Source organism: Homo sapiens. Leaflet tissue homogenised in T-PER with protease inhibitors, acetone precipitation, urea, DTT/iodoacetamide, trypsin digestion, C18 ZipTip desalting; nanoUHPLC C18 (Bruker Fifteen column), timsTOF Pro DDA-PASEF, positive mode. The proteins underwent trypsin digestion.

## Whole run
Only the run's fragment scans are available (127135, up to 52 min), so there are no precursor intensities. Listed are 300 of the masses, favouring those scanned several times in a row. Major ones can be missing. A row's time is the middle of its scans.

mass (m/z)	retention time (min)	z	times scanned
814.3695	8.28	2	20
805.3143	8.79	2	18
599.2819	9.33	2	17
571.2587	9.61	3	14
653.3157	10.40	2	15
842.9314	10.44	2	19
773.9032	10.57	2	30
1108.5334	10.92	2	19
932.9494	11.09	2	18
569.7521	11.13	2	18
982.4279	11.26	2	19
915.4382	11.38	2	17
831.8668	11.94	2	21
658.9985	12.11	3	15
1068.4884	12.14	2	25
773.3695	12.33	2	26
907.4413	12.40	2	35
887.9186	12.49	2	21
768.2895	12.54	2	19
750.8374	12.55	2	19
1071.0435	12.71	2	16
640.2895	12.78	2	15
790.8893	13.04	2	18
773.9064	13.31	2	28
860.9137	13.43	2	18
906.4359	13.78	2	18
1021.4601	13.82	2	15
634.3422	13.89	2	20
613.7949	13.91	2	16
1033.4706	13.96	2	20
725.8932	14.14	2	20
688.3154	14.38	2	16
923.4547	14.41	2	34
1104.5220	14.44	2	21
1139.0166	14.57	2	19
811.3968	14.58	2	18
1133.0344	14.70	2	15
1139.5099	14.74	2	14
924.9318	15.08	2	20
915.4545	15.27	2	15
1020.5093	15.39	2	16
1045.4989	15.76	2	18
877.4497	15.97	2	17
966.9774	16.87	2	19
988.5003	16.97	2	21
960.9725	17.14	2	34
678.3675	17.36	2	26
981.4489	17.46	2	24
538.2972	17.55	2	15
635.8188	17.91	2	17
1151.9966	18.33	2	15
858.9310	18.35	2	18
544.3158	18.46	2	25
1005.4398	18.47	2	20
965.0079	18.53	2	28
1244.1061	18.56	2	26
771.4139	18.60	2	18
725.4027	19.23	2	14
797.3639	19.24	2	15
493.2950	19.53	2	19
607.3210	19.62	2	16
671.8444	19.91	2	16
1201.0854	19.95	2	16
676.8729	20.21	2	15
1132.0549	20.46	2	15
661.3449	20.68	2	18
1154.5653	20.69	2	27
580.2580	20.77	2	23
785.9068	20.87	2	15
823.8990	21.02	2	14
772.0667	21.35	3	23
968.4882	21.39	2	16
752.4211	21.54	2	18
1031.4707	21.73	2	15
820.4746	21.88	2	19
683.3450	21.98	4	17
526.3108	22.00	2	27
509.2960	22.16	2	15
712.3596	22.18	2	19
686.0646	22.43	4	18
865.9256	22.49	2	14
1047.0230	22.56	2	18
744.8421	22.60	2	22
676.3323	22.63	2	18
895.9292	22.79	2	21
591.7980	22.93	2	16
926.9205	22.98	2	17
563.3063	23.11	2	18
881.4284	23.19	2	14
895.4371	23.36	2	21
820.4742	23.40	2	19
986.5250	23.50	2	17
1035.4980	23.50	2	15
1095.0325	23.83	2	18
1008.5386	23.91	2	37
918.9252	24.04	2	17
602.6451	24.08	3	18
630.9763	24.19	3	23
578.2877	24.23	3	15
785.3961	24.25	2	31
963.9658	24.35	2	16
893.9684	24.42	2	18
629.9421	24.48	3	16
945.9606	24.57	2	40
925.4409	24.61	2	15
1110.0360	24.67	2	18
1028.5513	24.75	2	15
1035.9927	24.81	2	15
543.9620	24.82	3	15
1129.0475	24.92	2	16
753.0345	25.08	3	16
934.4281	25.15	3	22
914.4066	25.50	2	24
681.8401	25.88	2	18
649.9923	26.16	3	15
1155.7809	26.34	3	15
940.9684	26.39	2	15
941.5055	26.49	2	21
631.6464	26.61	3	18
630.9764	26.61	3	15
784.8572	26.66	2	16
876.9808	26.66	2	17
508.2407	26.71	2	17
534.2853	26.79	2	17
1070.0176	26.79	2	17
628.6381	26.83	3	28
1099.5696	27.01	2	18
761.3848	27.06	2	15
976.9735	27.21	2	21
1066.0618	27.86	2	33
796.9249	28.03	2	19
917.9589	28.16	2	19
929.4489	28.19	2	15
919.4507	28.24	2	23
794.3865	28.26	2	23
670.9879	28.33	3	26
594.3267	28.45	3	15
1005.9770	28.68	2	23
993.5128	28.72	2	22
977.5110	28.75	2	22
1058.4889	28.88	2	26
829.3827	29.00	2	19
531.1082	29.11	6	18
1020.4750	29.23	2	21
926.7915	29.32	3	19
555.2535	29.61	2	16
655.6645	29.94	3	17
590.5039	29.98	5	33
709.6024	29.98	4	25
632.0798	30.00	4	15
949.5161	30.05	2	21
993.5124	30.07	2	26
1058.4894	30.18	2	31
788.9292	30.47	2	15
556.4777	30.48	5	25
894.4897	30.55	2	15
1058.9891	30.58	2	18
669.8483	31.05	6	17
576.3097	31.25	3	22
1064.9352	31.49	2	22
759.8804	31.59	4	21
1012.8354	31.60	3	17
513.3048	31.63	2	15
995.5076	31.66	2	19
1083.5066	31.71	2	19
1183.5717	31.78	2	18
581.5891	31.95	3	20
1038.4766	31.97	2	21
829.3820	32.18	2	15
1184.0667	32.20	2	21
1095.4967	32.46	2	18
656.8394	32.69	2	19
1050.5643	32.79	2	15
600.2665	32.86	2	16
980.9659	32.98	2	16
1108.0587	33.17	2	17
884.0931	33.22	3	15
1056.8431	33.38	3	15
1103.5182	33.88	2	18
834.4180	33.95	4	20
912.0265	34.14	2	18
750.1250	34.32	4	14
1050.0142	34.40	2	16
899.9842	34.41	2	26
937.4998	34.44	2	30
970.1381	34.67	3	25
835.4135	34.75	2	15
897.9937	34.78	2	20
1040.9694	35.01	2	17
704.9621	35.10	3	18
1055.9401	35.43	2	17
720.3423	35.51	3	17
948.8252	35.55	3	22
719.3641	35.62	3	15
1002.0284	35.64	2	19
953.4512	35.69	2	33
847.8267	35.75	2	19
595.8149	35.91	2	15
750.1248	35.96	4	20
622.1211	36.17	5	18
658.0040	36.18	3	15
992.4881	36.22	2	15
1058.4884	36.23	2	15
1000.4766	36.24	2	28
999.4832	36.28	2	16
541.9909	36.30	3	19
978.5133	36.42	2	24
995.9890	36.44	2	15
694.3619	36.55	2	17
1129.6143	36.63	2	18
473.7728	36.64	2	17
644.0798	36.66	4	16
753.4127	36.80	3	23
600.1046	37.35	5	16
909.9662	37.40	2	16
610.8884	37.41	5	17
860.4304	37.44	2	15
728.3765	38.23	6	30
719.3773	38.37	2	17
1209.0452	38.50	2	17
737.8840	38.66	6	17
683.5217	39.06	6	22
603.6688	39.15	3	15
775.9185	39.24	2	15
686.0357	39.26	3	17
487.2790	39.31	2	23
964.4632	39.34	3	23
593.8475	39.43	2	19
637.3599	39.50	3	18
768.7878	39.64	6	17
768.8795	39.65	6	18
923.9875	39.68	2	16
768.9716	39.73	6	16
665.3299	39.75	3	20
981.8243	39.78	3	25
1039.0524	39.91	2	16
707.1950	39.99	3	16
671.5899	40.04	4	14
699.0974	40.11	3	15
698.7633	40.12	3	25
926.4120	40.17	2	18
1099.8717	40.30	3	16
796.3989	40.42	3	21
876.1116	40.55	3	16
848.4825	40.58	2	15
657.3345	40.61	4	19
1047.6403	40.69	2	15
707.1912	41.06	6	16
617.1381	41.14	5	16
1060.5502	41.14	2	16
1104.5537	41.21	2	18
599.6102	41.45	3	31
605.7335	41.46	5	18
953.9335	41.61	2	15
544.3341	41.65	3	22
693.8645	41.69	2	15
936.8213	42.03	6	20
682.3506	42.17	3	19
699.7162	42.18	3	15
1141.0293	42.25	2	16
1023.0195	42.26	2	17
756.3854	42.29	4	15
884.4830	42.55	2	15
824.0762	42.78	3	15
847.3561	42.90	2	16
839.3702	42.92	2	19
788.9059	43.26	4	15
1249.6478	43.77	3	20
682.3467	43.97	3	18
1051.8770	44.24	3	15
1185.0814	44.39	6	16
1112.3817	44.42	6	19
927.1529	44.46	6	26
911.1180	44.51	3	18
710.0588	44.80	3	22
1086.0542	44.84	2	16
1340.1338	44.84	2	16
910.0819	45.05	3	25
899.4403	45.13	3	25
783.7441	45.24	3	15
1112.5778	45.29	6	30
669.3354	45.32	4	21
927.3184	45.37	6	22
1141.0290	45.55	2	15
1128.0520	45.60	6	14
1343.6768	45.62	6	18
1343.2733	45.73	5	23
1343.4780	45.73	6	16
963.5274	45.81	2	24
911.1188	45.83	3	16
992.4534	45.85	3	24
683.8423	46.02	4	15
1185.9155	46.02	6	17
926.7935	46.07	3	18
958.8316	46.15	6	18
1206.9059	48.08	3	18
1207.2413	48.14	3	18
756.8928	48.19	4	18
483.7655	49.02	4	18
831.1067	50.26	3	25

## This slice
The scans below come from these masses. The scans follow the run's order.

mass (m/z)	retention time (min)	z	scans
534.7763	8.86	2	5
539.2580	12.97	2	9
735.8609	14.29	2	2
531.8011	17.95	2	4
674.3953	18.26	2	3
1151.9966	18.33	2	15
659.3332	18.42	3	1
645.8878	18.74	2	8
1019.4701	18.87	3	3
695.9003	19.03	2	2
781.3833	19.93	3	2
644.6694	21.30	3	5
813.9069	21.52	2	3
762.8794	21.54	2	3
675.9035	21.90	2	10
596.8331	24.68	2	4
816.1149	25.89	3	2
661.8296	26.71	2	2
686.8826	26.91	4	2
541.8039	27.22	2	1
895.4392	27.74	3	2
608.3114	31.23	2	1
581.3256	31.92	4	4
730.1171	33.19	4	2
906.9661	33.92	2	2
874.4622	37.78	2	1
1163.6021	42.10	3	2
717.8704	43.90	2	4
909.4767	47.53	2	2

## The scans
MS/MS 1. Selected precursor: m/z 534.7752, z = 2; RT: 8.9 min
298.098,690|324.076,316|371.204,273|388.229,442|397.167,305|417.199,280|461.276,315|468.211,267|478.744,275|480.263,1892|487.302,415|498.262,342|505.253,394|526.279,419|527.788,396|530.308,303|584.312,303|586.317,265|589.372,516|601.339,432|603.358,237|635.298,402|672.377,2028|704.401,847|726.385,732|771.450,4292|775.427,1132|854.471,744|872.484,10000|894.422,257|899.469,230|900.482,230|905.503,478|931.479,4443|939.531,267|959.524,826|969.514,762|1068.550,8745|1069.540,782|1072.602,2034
Ion assignments: [(388.229, "y3+ +NVR"), (487.302, "y4+ +V"), (601.339, "y5+ +N"), (672.377, "y6+ +A"), (771.450, "y7+ +V"), (931.479, "y8+ +C[Carbamidomethyl]"), (298.098, "b2+ +HC[Carbamidomethyl]"), (397.167, "b3+ +V"), (468.211, "b4+ +A"), (894.422, "b8+"), (371.204, "y3-NH3+"), (584.312, "y5-NH3+")]
Top hit: HC[Carbamidomethyl]VANVNVR
How sure: very strong
Also possible: nothing close

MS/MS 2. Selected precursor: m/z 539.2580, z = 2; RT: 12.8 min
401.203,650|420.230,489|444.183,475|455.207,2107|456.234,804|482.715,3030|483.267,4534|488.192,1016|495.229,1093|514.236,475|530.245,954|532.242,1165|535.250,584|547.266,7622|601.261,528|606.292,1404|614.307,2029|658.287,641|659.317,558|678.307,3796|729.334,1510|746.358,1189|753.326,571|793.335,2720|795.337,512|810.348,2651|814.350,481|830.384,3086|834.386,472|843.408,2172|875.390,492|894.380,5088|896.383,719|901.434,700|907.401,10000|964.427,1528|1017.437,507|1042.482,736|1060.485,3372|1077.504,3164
Ion assignments: [(420.230, "y3+ +IC[Carbamidomethyl]K"), (535.250, "y4+ +D"), (606.292, "y5+ +A"), (753.326, "y6+ +M[Oxidation]"), (810.348, "y7+ +G"), (907.401, "y8+ +P"), (964.427, "y9+ +G"), (482.715, "y9++"), (658.287, "b7+"), (843.408, "y8-CH4SO+"), (1077.504, "prec+"), (601.261, "int. PGM[Oxidation]ADI")]
Top hit: LGPGM[Oxidation]ADIC[Carbamidomethyl]K
How sure: very strong
Also possible: nothing close

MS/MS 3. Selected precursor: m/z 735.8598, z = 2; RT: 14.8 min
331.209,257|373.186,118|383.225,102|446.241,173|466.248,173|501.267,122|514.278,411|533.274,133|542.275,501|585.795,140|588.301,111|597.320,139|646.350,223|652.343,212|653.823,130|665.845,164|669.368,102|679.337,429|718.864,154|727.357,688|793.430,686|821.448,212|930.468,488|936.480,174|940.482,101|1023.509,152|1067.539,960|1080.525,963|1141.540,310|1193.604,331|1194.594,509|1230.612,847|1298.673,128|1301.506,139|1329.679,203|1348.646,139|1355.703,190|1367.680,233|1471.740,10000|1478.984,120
Ion assignments: [(383.225, "y3+ +HAR"), (821.448, "y6+ +KYF"), (936.480, "y7+ +D"), (1023.509, "y8+ +S"), (1080.525, "y9+ +G"), (1193.604, "y10+ +I"), (597.320, "y10++"), (588.301, "y10-H2O++"), (373.186, "b3-H2O+"), (727.357, "prec-NH3++")]
Top hit: NYIGSDKYFHAR
How sure: strong
Also possible: nothing close

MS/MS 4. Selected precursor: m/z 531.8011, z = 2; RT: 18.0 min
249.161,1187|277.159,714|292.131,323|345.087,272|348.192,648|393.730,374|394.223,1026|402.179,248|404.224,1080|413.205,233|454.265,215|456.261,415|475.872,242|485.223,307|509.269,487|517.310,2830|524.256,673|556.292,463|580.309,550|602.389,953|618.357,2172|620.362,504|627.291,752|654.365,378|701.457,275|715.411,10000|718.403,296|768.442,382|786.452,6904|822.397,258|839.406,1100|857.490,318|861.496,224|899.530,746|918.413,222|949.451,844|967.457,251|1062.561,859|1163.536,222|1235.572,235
Ion assignments: [(404.224, "y4+"), (517.310, "y5+ +L"), (618.357, "y6+ +T"), (715.411, "y7+ +P"), (786.452, "y8+ +A"), (393.730, "y8++"), (899.530, "y9+ +L"), (277.159, "b2+ +YL"), (348.192, "b3+ +A"), (768.442, "y8-H2O+"), (249.161, "a2+"), (454.265, "int. PTLAA")]
Top hit: YLAPTLAASR
How sure: very strong
Also possible: nothing close

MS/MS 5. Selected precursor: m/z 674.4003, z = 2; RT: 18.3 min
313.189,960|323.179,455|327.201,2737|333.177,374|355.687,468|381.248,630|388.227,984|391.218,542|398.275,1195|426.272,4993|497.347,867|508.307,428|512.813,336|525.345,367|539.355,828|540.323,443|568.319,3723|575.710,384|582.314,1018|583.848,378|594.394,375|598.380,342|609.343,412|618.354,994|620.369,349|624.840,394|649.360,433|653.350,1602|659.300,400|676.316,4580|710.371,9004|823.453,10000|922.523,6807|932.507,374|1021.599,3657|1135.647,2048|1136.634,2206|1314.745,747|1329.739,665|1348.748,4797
Ion assignments: [(388.227, "y3+ +NVR"), (582.314, "y4+ +H[Carbamidomethyl]"), (653.350, "y5+ +A"), (710.371, "y6+ +G"), (355.687, "y6++"), (823.453, "y7+ +L"), (922.523, "y8+ +V"), (1021.599, "y9+ +V"), (1135.647, "y10+ +N"), (568.319, "y10++"), (327.201, "b3+ +LVN"), (426.272, "b4+ +V"), (525.345, "b5+ +V"), (609.343, "y11-NH3++"), (508.307, "b5-NH3+"), (398.275, "a4+"), (497.347, "a5+"), (313.189, "int. VNV")]
Top hit: LVNVVLGAH[Carbamidomethyl]NVR
How sure: strong
Also possible: nothing close

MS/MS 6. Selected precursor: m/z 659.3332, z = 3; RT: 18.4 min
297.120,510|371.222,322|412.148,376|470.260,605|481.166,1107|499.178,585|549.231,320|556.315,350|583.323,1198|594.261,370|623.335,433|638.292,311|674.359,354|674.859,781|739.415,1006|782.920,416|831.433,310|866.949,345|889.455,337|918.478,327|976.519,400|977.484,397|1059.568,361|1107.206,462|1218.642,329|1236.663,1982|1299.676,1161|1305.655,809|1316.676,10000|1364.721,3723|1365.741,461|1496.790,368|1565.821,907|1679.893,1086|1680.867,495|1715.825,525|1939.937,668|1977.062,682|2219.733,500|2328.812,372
Ion assignments: [(583.323, "y10++"), (1236.663, "y11+ +A"), (1364.721, "y12+ +Q"), (739.415, "y13++ +L"), (782.920, "y14++ +S"), (831.433, "y15++ +D[Dehydrated]"), (866.949, "y16++ +A"), (412.148, "b4+"), (499.178, "b5+ +S"), (371.222, "y3-H2O+"), (1218.642, "y11-H2O+"), (674.359, "y12-NH3++"), (297.120, "b3-H2O+"), (481.166, "b5-H2O+"), (594.261, "b6-H2O+")]
Top hit: ENAD[Dehydrated]SLQASLRPHADELK
How sure: weak
Also possible: nothing close

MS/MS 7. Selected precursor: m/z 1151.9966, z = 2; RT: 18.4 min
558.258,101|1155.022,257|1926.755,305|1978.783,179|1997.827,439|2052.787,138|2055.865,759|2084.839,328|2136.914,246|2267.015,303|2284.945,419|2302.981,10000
Ion assignments: [(1926.755, "b16+"), (1997.827, "b17+ +A"), (2084.839, "b18+ +S"), (558.258, "b5-H2O+"), (2302.981, "prec+")]
Top hit: FTPTETNKAEQC[Carbamidomethyl]C[Carbamidomethyl]EETASSI
How sure: weak
Also possible: nothing close

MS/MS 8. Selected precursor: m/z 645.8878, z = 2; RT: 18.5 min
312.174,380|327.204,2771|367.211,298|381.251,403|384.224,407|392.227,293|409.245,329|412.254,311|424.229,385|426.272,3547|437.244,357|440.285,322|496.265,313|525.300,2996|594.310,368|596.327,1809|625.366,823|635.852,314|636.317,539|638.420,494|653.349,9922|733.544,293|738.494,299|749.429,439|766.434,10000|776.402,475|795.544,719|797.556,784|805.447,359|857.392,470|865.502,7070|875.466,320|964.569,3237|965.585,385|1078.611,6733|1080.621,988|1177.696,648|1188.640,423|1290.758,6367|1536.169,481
Against scan 5, the neutral mass is about 57.03 Da lighter. The peaks in common include that scan's b3+ and b4+. Shifted by that mass: scan 5's y5+ to 596.327, y6+ to 653.349, y7+ to 766.434, y8+ to 865.502, y9+ to 964.569.
Ion assignments: [(596.327, "y5+"), (653.349, "y6+ +G"), (766.434, "y7+ +L"), (865.502, "y8+ +V"), (964.569, "y9+ +V"), (1078.611, "y10+ +N"), (327.204, "b3+ +LVN"), (426.272, "b4+ +V"), (638.420, "b6+ +VL"), (636.317, "y6-NH3+"), (409.245, "b4-NH3+"), (1290.758, "prec+"), (412.254, "int. VNVV")]
Top hit: LVNVVLGAHNVR
How sure: very strong
Also possible: nothing close

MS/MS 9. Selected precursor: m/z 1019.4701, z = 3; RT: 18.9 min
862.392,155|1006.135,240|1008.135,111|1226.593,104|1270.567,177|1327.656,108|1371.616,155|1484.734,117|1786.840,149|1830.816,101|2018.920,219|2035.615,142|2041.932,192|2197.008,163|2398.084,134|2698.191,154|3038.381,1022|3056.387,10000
Ion assignments: [(862.392, "y8+"), (1270.567, "y12+"), (1371.616, "y13+ +T"), (1830.816, "y18+"), (2398.084, "y24+"), (1226.593, "b11+"), (1327.656, "b12+ +T"), (1484.734, "b13+ +R[Deamidated]"), (1786.840, "b17+"), (2698.191, "b26+"), (2018.920, "b19-H2O+"), (3056.387, "prec+")]
Top hit: MELERPGGNEITR[Deamidated]GGSTSYGTGSETESPR
How sure: weak
Also possible: nothing close

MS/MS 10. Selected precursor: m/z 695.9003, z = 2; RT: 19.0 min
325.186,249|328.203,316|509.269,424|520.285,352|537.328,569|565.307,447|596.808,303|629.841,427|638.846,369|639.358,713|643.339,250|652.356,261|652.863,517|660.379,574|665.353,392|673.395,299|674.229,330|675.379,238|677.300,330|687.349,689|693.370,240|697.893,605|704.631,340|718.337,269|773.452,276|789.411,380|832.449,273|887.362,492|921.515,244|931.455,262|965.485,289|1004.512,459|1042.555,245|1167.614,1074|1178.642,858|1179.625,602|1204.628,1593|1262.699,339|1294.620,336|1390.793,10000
Ion assignments: [(1178.642, "y9+"), (639.358, "y10++ +V"), (660.379, "b5+"), (773.452, "b6+ +L"), (509.269, "b8++ +ED"), (643.339, "b5-NH3+"), (1390.793, "prec+")]
Top hit: LVDK[Carbamidomethyl]FLEDVKK
How sure: very weak
Also possible: LVD[Carbamidomethyl]KFLEDVKK (very weak)
The site of the modification is ambiguous.

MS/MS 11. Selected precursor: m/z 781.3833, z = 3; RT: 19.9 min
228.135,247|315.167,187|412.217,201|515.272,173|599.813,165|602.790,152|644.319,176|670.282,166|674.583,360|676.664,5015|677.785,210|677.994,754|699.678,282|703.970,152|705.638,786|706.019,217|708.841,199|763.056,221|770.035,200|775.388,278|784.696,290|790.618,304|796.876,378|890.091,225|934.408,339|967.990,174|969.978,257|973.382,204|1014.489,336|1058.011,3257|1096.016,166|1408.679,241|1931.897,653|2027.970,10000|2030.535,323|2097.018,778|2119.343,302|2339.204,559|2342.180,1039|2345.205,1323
Ion assignments: [(602.790, "y10++"), (2027.970, "y17+"), (1014.489, "y17++"), (676.664, "y17+++"), (1058.011, "y18++ +S"), (228.135, "b2+ +NL"), (315.167, "b3+ +S"), (412.217, "b4+ +P"), (2097.018, "y18-H2O+"), (775.388, "prec-H2O+++")]
Top hit: NLSPPLEQC[Carbamidomethyl]VPDRGQQYQGR
How sure: weak
Also possible: nothing close

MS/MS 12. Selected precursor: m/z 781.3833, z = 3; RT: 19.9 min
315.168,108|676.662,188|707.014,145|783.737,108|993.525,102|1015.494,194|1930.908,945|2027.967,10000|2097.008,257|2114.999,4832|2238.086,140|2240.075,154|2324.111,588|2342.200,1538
Ion assignments: [(1930.908, "y16+"), (2027.967, "y17+ +P"), (676.662, "y17+++"), (2114.999, "y18+ +S"), (315.168, "b3+ +NLS"), (2097.008, "y18-H2O+")]
Top hit: NLSPPLEQC[Carbamidomethyl]VPDRGQQYQGR
How sure: weak
Also possible: nothing close

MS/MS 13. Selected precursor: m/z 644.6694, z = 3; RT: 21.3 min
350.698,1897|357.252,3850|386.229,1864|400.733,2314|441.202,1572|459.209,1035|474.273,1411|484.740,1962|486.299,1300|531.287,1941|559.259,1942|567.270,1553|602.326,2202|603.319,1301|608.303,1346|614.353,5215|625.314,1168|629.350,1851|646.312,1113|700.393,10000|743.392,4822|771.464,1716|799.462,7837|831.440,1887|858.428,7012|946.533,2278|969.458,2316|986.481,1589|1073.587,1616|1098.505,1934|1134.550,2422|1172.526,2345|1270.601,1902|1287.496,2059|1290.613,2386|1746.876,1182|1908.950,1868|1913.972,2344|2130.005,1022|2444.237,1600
Ion assignments: [(357.252, "y3+ +PLK"), (486.299, "y4+ +E"), (614.353, "y6+ +GA"), (743.392, "y7+ +E"), (858.428, "y8+ +D"), (986.481, "y9+ +Q"), (567.270, "y10++ +F"), (629.350, "b6+"), (700.393, "b7+ +A"), (350.698, "b7++"), (799.462, "b8+ +V"), (946.533, "b9+ +F"), (969.458, "y9-NH3+"), (484.740, "y9-H2O++"), (608.303, "y11-NH3++"), (771.464, "a8+")]
Top hit: ALHHGLAVFQDEGAEPLK
How sure: very strong
Also possible: nothing close

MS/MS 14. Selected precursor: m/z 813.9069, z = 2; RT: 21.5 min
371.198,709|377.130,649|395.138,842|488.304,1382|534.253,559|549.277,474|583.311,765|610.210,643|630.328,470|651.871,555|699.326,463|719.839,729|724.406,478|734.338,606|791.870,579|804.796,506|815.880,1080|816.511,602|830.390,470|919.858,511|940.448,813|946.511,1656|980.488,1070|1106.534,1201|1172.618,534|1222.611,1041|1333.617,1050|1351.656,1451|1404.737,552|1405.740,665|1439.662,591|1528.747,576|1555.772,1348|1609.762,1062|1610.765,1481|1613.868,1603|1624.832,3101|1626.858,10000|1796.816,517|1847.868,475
Ion assignments: [(980.488, "y8+"), (1222.611, "y10+ +EI"), (534.253, "b4+"), (1333.617, "y11-NH3+")]
Top hit: YLQEIYNSNNQKI
How sure: moderate
Also possible: nothing close

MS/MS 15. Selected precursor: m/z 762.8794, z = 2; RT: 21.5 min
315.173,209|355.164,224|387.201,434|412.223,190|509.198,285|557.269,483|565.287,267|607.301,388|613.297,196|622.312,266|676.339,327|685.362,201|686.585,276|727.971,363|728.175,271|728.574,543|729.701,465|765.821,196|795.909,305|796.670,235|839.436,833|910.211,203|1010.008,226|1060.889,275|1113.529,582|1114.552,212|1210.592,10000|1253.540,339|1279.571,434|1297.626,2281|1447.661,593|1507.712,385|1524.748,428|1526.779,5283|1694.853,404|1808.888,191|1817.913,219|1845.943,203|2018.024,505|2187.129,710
Ion assignments: [(387.201, "y3+ +PDR"), (1113.529, "y9+"), (557.269, "y9++"), (1210.592, "y10+ +P"), (1297.626, "y11+ +S"), (412.223, "b4+"), (1524.748, "prec+")]
Top hit: NLSPPLEQC[Carbamidomethyl]VPDR
How sure: moderate
Also possible: nothing close

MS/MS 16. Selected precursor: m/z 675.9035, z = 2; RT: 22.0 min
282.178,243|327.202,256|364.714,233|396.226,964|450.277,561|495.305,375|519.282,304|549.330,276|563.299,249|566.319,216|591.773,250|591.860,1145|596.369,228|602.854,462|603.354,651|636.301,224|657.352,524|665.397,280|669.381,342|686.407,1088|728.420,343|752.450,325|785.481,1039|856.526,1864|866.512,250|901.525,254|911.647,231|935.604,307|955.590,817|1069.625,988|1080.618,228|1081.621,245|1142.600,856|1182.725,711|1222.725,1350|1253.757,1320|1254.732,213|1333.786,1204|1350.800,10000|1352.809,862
Ion assignments: [(450.277, "y3+ +FRK"), (686.407, "y5+ +HV"), (785.481, "y6+ +V"), (856.526, "y7+ +A"), (955.590, "y8+ +V"), (1069.625, "y9+ +N"), (1182.725, "y10+ +I"), (591.860, "y10++"), (1253.757, "y11+ +A"), (282.178, "b3+ +PAI"), (396.226, "b4+ +N"), (566.319, "b6+ +VA"), (665.397, "b7+ +V"), (901.525, "b9+ +HV"), (602.854, "b11++ +FR"), (669.381, "y5-NH3+"), (1350.800, "prec+"), (327.202, "int. INV"), (603.354, "b11++ M+1")]
Top hit: PAINVAVHVFRK
How sure: very strong
Also possible: nothing close

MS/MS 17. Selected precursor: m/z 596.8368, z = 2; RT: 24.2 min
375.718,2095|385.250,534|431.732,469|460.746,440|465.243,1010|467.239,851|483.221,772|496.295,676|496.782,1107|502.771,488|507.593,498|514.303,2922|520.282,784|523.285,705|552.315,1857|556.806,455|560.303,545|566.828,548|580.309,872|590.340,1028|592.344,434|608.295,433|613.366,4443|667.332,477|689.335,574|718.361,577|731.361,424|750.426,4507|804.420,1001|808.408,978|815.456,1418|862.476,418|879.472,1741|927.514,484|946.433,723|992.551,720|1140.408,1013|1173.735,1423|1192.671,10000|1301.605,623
Ion assignments: [(385.250, "y3+ +LPR"), (514.303, "y4+ +E"), (613.366, "y5+ +V"), (750.426, "y6+ +H"), (375.718, "y6++"), (879.472, "y7+ +E"), (992.551, "y8+ +L"), (496.782, "y8++"), (580.309, "b5+"), (808.408, "b7+ +VE"), (496.295, "y4-H2O+"), (431.732, "y7-NH3++"), (552.315, "a5+"), (1192.671, "prec+")]
Top hit: SLLEHVELPR
How sure: very strong
Also possible: nothing close

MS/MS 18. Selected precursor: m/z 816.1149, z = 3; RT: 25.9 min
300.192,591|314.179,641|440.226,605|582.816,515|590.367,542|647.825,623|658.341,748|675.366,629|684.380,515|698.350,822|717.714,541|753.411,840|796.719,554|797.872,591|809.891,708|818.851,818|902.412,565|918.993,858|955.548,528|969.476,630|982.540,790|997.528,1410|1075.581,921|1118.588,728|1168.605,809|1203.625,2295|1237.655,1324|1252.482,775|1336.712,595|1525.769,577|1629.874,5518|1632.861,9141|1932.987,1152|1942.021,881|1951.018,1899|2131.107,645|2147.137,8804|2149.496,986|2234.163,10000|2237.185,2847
Ion assignments: [(753.411, "y6+"), (1237.655, "y11+"), (1336.712, "y12+ +V"), (1951.018, "y18+"), (2147.137, "y20+ +PV"), (2234.163, "y21+ +S"), (300.192, "b3+ +VLS"), (997.528, "b10+"), (1932.987, "y18-H2O+")]
Top hit: VLSPVDSGNKLVAEGNLYSDKIK
How sure: strong
Also possible: nothing close

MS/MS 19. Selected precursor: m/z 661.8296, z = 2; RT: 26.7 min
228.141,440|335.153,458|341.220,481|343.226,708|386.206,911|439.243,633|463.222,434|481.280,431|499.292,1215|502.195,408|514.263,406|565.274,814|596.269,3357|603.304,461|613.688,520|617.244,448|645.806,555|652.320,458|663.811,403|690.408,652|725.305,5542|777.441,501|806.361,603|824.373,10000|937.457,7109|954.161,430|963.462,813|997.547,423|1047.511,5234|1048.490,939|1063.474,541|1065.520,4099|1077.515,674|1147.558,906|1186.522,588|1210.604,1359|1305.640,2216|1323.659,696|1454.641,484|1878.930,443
Ion assignments: [(335.153, "y2+ +C[Carbamidomethyl]R"), (596.269, "y4+ +NF"), (725.305, "y5+ +E"), (824.373, "y6+ +V"), (937.457, "y7+ +L"), (1065.520, "y8+ +Q"), (386.206, "b4+"), (499.292, "b5+ +L"), (806.361, "y6-H2O+"), (1047.511, "y8-H2O+"), (1048.490, "y8-NH3+"), (1147.558, "y9-NH3+"), (481.280, "b5-H2O+"), (341.220, "int. VQL")]
Top hit: SAVQLVENFC[Carbamidomethyl]R
How sure: very strong
Also possible: nothing close

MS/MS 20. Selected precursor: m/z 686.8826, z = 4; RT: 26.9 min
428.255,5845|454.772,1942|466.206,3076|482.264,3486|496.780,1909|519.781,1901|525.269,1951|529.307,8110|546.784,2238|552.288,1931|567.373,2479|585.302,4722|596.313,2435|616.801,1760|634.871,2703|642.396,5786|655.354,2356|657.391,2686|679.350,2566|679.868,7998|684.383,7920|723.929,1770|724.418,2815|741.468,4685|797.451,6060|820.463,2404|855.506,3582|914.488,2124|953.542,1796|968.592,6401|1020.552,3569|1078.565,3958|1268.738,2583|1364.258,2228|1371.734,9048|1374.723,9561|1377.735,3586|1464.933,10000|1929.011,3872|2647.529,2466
Ion assignments: [(428.255, "y4+"), (529.307, "y5+ +T"), (642.396, "y6+ +I"), (741.468, "y7+ +V"), (855.506, "y8+ +N"), (968.592, "y9+ +L"), (1268.738, "y12+ +GDK"), (634.871, "y12++"), (585.302, "b6+"), (797.451, "b8+ +VL"), (519.781, "b11++ +T[Dehydrated]TG"), (1377.735, "b15+"), (723.929, "y14-H2O++"), (724.418, "y14-NH3++"), (482.264, "b10-H2O++"), (1020.552, "b11-H2O+"), (546.784, "b12-NH3++")]
Top hit: AAQKADVLT[Dehydrated]TGAGNPVGDKLNVITVGPR
How sure: very weak
Also possible: AAQKADVLTT[Dehydrated]GAGNPVGDKLNVITVGPR (very weak)
The site of the modification is ambiguous.

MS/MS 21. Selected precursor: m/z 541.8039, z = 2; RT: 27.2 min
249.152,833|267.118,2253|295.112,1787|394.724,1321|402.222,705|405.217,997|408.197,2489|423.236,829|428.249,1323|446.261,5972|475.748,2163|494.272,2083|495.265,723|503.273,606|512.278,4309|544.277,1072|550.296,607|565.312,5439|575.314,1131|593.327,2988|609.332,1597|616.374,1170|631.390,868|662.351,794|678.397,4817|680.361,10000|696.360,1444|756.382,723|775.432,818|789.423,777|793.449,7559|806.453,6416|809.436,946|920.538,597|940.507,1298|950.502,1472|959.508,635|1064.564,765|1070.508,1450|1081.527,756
Ion assignments: [(423.236, "y3+ +FTR"), (494.272, "y4+ +A"), (565.312, "y5+ +A"), (678.397, "y6+ +I"), (806.453, "y7+ +Q"), (405.217, "b3+ +YLQ"), (394.724, "y7-H2O++"), (789.423, "b7-H2O+")]
Top hit: YLQIAAFTR
How sure: very strong
Also possible: nothing close

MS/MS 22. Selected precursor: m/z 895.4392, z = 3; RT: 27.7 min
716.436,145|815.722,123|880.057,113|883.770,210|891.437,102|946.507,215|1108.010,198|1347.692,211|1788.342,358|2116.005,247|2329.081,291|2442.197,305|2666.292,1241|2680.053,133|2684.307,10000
Ion assignments: [(716.436, "y6+"), (946.507, "y8+ +N[Deamidated]D"), (2116.005, "y18+"), (1108.010, "y19++ +V"), (2329.081, "y20+ +N"), (2442.197, "y21+ +I"), (1347.692, "b12+")]
Top hit: EIINVGHSFHVNFEDN[Deamidated]DNRSVLK
How sure: moderate
Also possible: EIINVGHSFHVNFEDNDN[Deamidated]RSVLK (very weak)
The site of the modification is ambiguous.

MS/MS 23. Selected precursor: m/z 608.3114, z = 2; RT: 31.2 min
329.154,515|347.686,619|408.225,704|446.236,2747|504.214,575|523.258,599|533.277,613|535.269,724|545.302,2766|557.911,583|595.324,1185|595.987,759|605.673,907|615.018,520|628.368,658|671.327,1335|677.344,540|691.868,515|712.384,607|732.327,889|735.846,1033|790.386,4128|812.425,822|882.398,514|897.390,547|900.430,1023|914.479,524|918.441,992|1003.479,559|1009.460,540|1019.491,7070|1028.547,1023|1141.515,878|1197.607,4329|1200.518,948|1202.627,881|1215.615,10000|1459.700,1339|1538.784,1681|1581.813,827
Ion assignments: [(446.236, "y4+"), (545.302, "y5+ +V"), (790.386, "y7+ +NM"), (918.441, "y8+ +Q"), (1019.491, "y9+ +T"), (671.327, "b6+"), (900.430, "y8-H2O+"), (408.225, "b4-H2O+"), (523.258, "b5-NH3+"), (1215.615, "prec+")]
Top hit: PVTQNMVPSSR
How sure: very strong
Also possible: nothing close

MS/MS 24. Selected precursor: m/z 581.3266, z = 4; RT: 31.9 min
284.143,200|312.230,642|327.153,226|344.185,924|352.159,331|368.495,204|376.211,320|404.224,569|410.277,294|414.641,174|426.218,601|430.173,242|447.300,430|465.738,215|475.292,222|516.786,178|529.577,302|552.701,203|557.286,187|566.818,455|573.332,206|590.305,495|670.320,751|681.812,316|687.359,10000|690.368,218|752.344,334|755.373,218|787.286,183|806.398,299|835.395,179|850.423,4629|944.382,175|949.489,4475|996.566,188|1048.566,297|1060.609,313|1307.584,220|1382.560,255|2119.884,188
Ion assignments: -
Top hit: not identified

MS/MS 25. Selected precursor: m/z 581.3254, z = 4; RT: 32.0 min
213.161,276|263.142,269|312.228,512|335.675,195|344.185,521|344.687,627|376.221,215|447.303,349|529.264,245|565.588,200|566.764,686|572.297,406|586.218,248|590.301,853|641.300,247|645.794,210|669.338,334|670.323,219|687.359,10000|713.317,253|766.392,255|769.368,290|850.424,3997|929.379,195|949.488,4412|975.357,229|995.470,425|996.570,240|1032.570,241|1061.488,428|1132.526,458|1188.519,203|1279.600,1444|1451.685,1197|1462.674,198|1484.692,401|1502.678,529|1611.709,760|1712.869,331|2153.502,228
Ion assignments: -
Top hit: no confident match

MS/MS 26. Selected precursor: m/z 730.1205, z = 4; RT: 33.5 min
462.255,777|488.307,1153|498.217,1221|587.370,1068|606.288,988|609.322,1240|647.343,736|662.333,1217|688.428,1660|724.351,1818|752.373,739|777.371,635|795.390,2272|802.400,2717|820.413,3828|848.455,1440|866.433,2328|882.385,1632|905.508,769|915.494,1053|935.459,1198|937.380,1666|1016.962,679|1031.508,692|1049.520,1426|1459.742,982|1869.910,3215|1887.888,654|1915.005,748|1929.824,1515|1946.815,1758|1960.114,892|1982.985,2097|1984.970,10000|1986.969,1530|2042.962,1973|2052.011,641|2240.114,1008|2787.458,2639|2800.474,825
Ion assignments: [(488.307, "y4+"), (587.370, "y5+ +V"), (688.428, "y6+ +T"), (848.455, "y7+ +C[Carbamidomethyl]"), (1887.888, "y15+"), (1984.970, "y16+ +P"), (662.333, "y16+++"), (1049.520, "y17++ +I"), (606.288, "b5+"), (820.413, "b7+ +LT"), (1869.910, "b15+"), (935.459, "b15++"), (1982.985, "b16+ +L"), (802.400, "b7-H2O+"), (915.494, "b8-H2O+"), (2052.011, "b17-H2O+")]
Top hit: MSLHHLTIPYFRDEELSC[Carbamidomethyl]TVVELK
How sure: strong
Also possible: nothing close

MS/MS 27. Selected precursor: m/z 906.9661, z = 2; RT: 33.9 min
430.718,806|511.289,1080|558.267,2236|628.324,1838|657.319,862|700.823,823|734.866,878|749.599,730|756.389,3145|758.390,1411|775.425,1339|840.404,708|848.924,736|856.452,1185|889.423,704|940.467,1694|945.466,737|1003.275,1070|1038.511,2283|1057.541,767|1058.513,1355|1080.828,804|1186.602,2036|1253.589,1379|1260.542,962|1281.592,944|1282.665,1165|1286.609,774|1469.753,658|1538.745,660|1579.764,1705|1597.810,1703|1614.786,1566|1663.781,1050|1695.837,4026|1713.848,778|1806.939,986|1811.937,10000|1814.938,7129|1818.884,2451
Ion assignments: [(775.425, "y6+"), (1057.541, "y9+ +PGQ"), (1614.786, "y15+"), (1713.848, "y16+ +V"), (756.389, "b8+"), (1038.511, "b11+ +PGQ"), (1282.665, "b13+ +FP"), (734.866, "b14++ +W"), (1695.837, "b16+ +QV"), (758.390, "y6-NH3+"), (848.924, "y16-NH3++"), (1579.764, "b15-NH3+")]
Top hit: VVGGEDAKPGQFPWQVV
How sure: moderate
Also possible: nothing close

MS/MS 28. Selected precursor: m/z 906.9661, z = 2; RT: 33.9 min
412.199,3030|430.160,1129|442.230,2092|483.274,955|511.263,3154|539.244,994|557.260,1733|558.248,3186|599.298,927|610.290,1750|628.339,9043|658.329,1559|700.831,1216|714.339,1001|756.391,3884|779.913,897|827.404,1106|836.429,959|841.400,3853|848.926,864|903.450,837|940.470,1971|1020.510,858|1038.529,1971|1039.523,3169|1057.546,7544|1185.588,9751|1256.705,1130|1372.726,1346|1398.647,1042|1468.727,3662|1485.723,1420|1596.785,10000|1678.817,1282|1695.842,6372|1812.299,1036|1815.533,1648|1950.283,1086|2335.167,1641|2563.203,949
Ion assignments: [(628.339, "y5+"), (1057.546, "y9+"), (442.230, "b5+"), (557.260, "b6+ +D"), (756.391, "b8+ +AK"), (1038.529, "b11+ +PGQ"), (1185.588, "b12+ +F"), (1468.727, "b14+ +PW"), (1596.785, "b15+ +Q"), (1695.842, "b16+ +V"), (848.926, "y16-NH3++"), (539.244, "b6-H2O+"), (610.290, "b7-H2O+"), (836.429, "b9-NH3+"), (1020.510, "b11-H2O+"), (1678.817, "b16-NH3+"), (412.199, "int. PWQ")]
Top hit: VVGGEDAKPGQFPWQVV
How sure: very strong
Also possible: nothing close

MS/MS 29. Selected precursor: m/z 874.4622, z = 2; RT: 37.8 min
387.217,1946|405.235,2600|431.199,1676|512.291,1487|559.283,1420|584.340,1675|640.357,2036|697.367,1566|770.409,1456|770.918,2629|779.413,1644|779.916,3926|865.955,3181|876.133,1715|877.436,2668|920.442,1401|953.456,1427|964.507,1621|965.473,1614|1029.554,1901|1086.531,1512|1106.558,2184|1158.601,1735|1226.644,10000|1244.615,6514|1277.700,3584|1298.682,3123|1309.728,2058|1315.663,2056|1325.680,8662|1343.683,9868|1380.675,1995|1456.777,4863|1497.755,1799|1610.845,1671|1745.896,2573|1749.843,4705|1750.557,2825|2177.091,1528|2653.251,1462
Ion assignments: [(405.235, "y4+"), (431.199, "b4+"), (559.283, "b5+ +K"), (1244.615, "b11+"), (1343.683, "b12+ +V"), (1456.777, "b13+ +I"), (779.413, "b14++ +T"), (1325.680, "b12-H2O+"), (770.409, "b14-H2O++"), (1610.845, "b15-H2O+"), (865.955, "prec-NH3++")]
Top hit: FDPAKLDQIESVITAT
How sure: strong
Also possible: nothing close

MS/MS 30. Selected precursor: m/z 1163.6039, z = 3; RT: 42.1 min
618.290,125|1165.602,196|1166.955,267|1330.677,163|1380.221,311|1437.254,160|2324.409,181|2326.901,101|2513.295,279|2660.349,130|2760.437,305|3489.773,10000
Ion assignments: [(618.290, "b5+"), (1165.602, "b10+")]
Top hit: DQFNLIVFSTEATQWRPSLVPASAENVNKAR
How sure: weak
Also possible: nothing close

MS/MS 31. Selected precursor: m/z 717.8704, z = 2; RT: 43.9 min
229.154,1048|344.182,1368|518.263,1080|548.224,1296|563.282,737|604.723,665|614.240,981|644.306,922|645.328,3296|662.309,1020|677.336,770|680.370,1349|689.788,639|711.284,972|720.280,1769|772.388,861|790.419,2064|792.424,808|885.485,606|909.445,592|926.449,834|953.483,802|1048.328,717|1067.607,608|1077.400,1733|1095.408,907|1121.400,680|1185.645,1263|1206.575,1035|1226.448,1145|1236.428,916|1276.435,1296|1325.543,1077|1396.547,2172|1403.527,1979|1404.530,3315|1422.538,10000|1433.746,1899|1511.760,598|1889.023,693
Ion assignments: [(229.154, "y2+ +PL"), (344.182, "y3+ +D"), (645.328, "y6+ +LGM"), (563.282, "b6+"), (677.336, "b7+ +N"), (790.419, "b8+ +I"), (1206.575, "b12+"), (772.388, "b8-H2O+"), (885.485, "b9-H2O+")]
Top hit: TAGYGINILGMDPL
How sure: strong
Also possible: nothing close

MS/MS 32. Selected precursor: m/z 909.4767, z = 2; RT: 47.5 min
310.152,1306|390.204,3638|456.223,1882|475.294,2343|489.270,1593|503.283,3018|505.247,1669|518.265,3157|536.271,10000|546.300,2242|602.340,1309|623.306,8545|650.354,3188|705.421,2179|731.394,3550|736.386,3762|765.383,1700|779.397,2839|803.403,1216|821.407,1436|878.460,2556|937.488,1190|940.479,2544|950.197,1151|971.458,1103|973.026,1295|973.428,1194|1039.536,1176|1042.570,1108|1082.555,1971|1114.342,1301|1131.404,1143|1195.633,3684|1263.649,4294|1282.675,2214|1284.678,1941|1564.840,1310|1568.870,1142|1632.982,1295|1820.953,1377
Ion assignments: [(536.271, "y5+"), (623.306, "y6+ +S"), (736.386, "y7+ +L"), (940.479, "y9+ +GF"), (1039.536, "y10+ +V"), (390.204, "b3+ +IFE"), (503.283, "b4+ +L"), (650.354, "b5+ +F"), (779.397, "b6+ +E"), (878.460, "b7+ +V"), (1082.555, "b9+ +GF"), (1195.633, "b10+ +L"), (1282.675, "b11+ +S"), (518.265, "y5-H2O+"), (475.294, "a4+"), (489.270, "int. LFEV")]
Top hit: IFELFEVGFLSPATFT
How sure: very strong
Also possible: nothing close

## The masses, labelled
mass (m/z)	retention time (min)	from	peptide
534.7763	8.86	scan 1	HC[Carbamidomethyl]VANVNVR
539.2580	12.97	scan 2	LGPGM[Oxidation]ADIC[Carbamidomethyl]K
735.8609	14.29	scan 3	NYIGSDKYFHAR
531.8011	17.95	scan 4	YLAPTLAASR
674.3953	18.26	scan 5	LVNVVLGAH[Carbamidomethyl]NVR
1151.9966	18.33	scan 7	FTPTETNKAEQC[Carbamidomethyl]C[Carbamidomethyl]EETASSI (uncertain)
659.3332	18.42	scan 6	ENAD[Dehydrated]SLQASLRPHADELK (only a guess)
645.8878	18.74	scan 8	LVNVVLGAHNVR
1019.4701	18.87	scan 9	MELERPGGNEITR[Deamidated]GGSTSYGTGSETESPR (only a guess)
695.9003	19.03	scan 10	LVDK[Carbamidomethyl]FLEDVKK (only a guess)
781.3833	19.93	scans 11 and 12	NLSPPLEQC[Carbamidomethyl]VPDRGQQYQGR (uncertain)
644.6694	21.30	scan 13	ALHHGLAVFQDEGAEPLK
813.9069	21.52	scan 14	YLQEIYNSNNQKI (uncertain)
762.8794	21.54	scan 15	NLSPPLEQC[Carbamidomethyl]VPDR (uncertain)
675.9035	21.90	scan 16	PAINVAVHVFRK
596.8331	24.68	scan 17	SLLEHVELPR
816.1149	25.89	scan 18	VLSPVDSGNKLVAEGNLYSDKIK
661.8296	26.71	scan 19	SAVQLVENFC[Carbamidomethyl]R
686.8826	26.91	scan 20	AAQKADVLT[Dehydrated]TGAGNPVGDKLNVITVGPR (only a guess)
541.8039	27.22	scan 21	YLQIAAFTR
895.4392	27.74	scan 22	EIINVGHSFHVNFEDN[Deamidated]DNRSVLK (site uncertain)
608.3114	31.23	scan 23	PVTQNMVPSSR
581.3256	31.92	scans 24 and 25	unlabelled
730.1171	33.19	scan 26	MSLHHLTIPYFRDEELSC[Carbamidomethyl]TVVELK
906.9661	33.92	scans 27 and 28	VVGGEDAKPGQFPWQVV
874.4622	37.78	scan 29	FDPAKLDQIESVITAT
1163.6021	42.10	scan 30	DQFNLIVFSTEATQWRPSLVPASAENVNKAR (uncertain)
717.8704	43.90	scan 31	TAGYGINILGMDPL
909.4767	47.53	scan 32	IFELFEVGFLSPATFT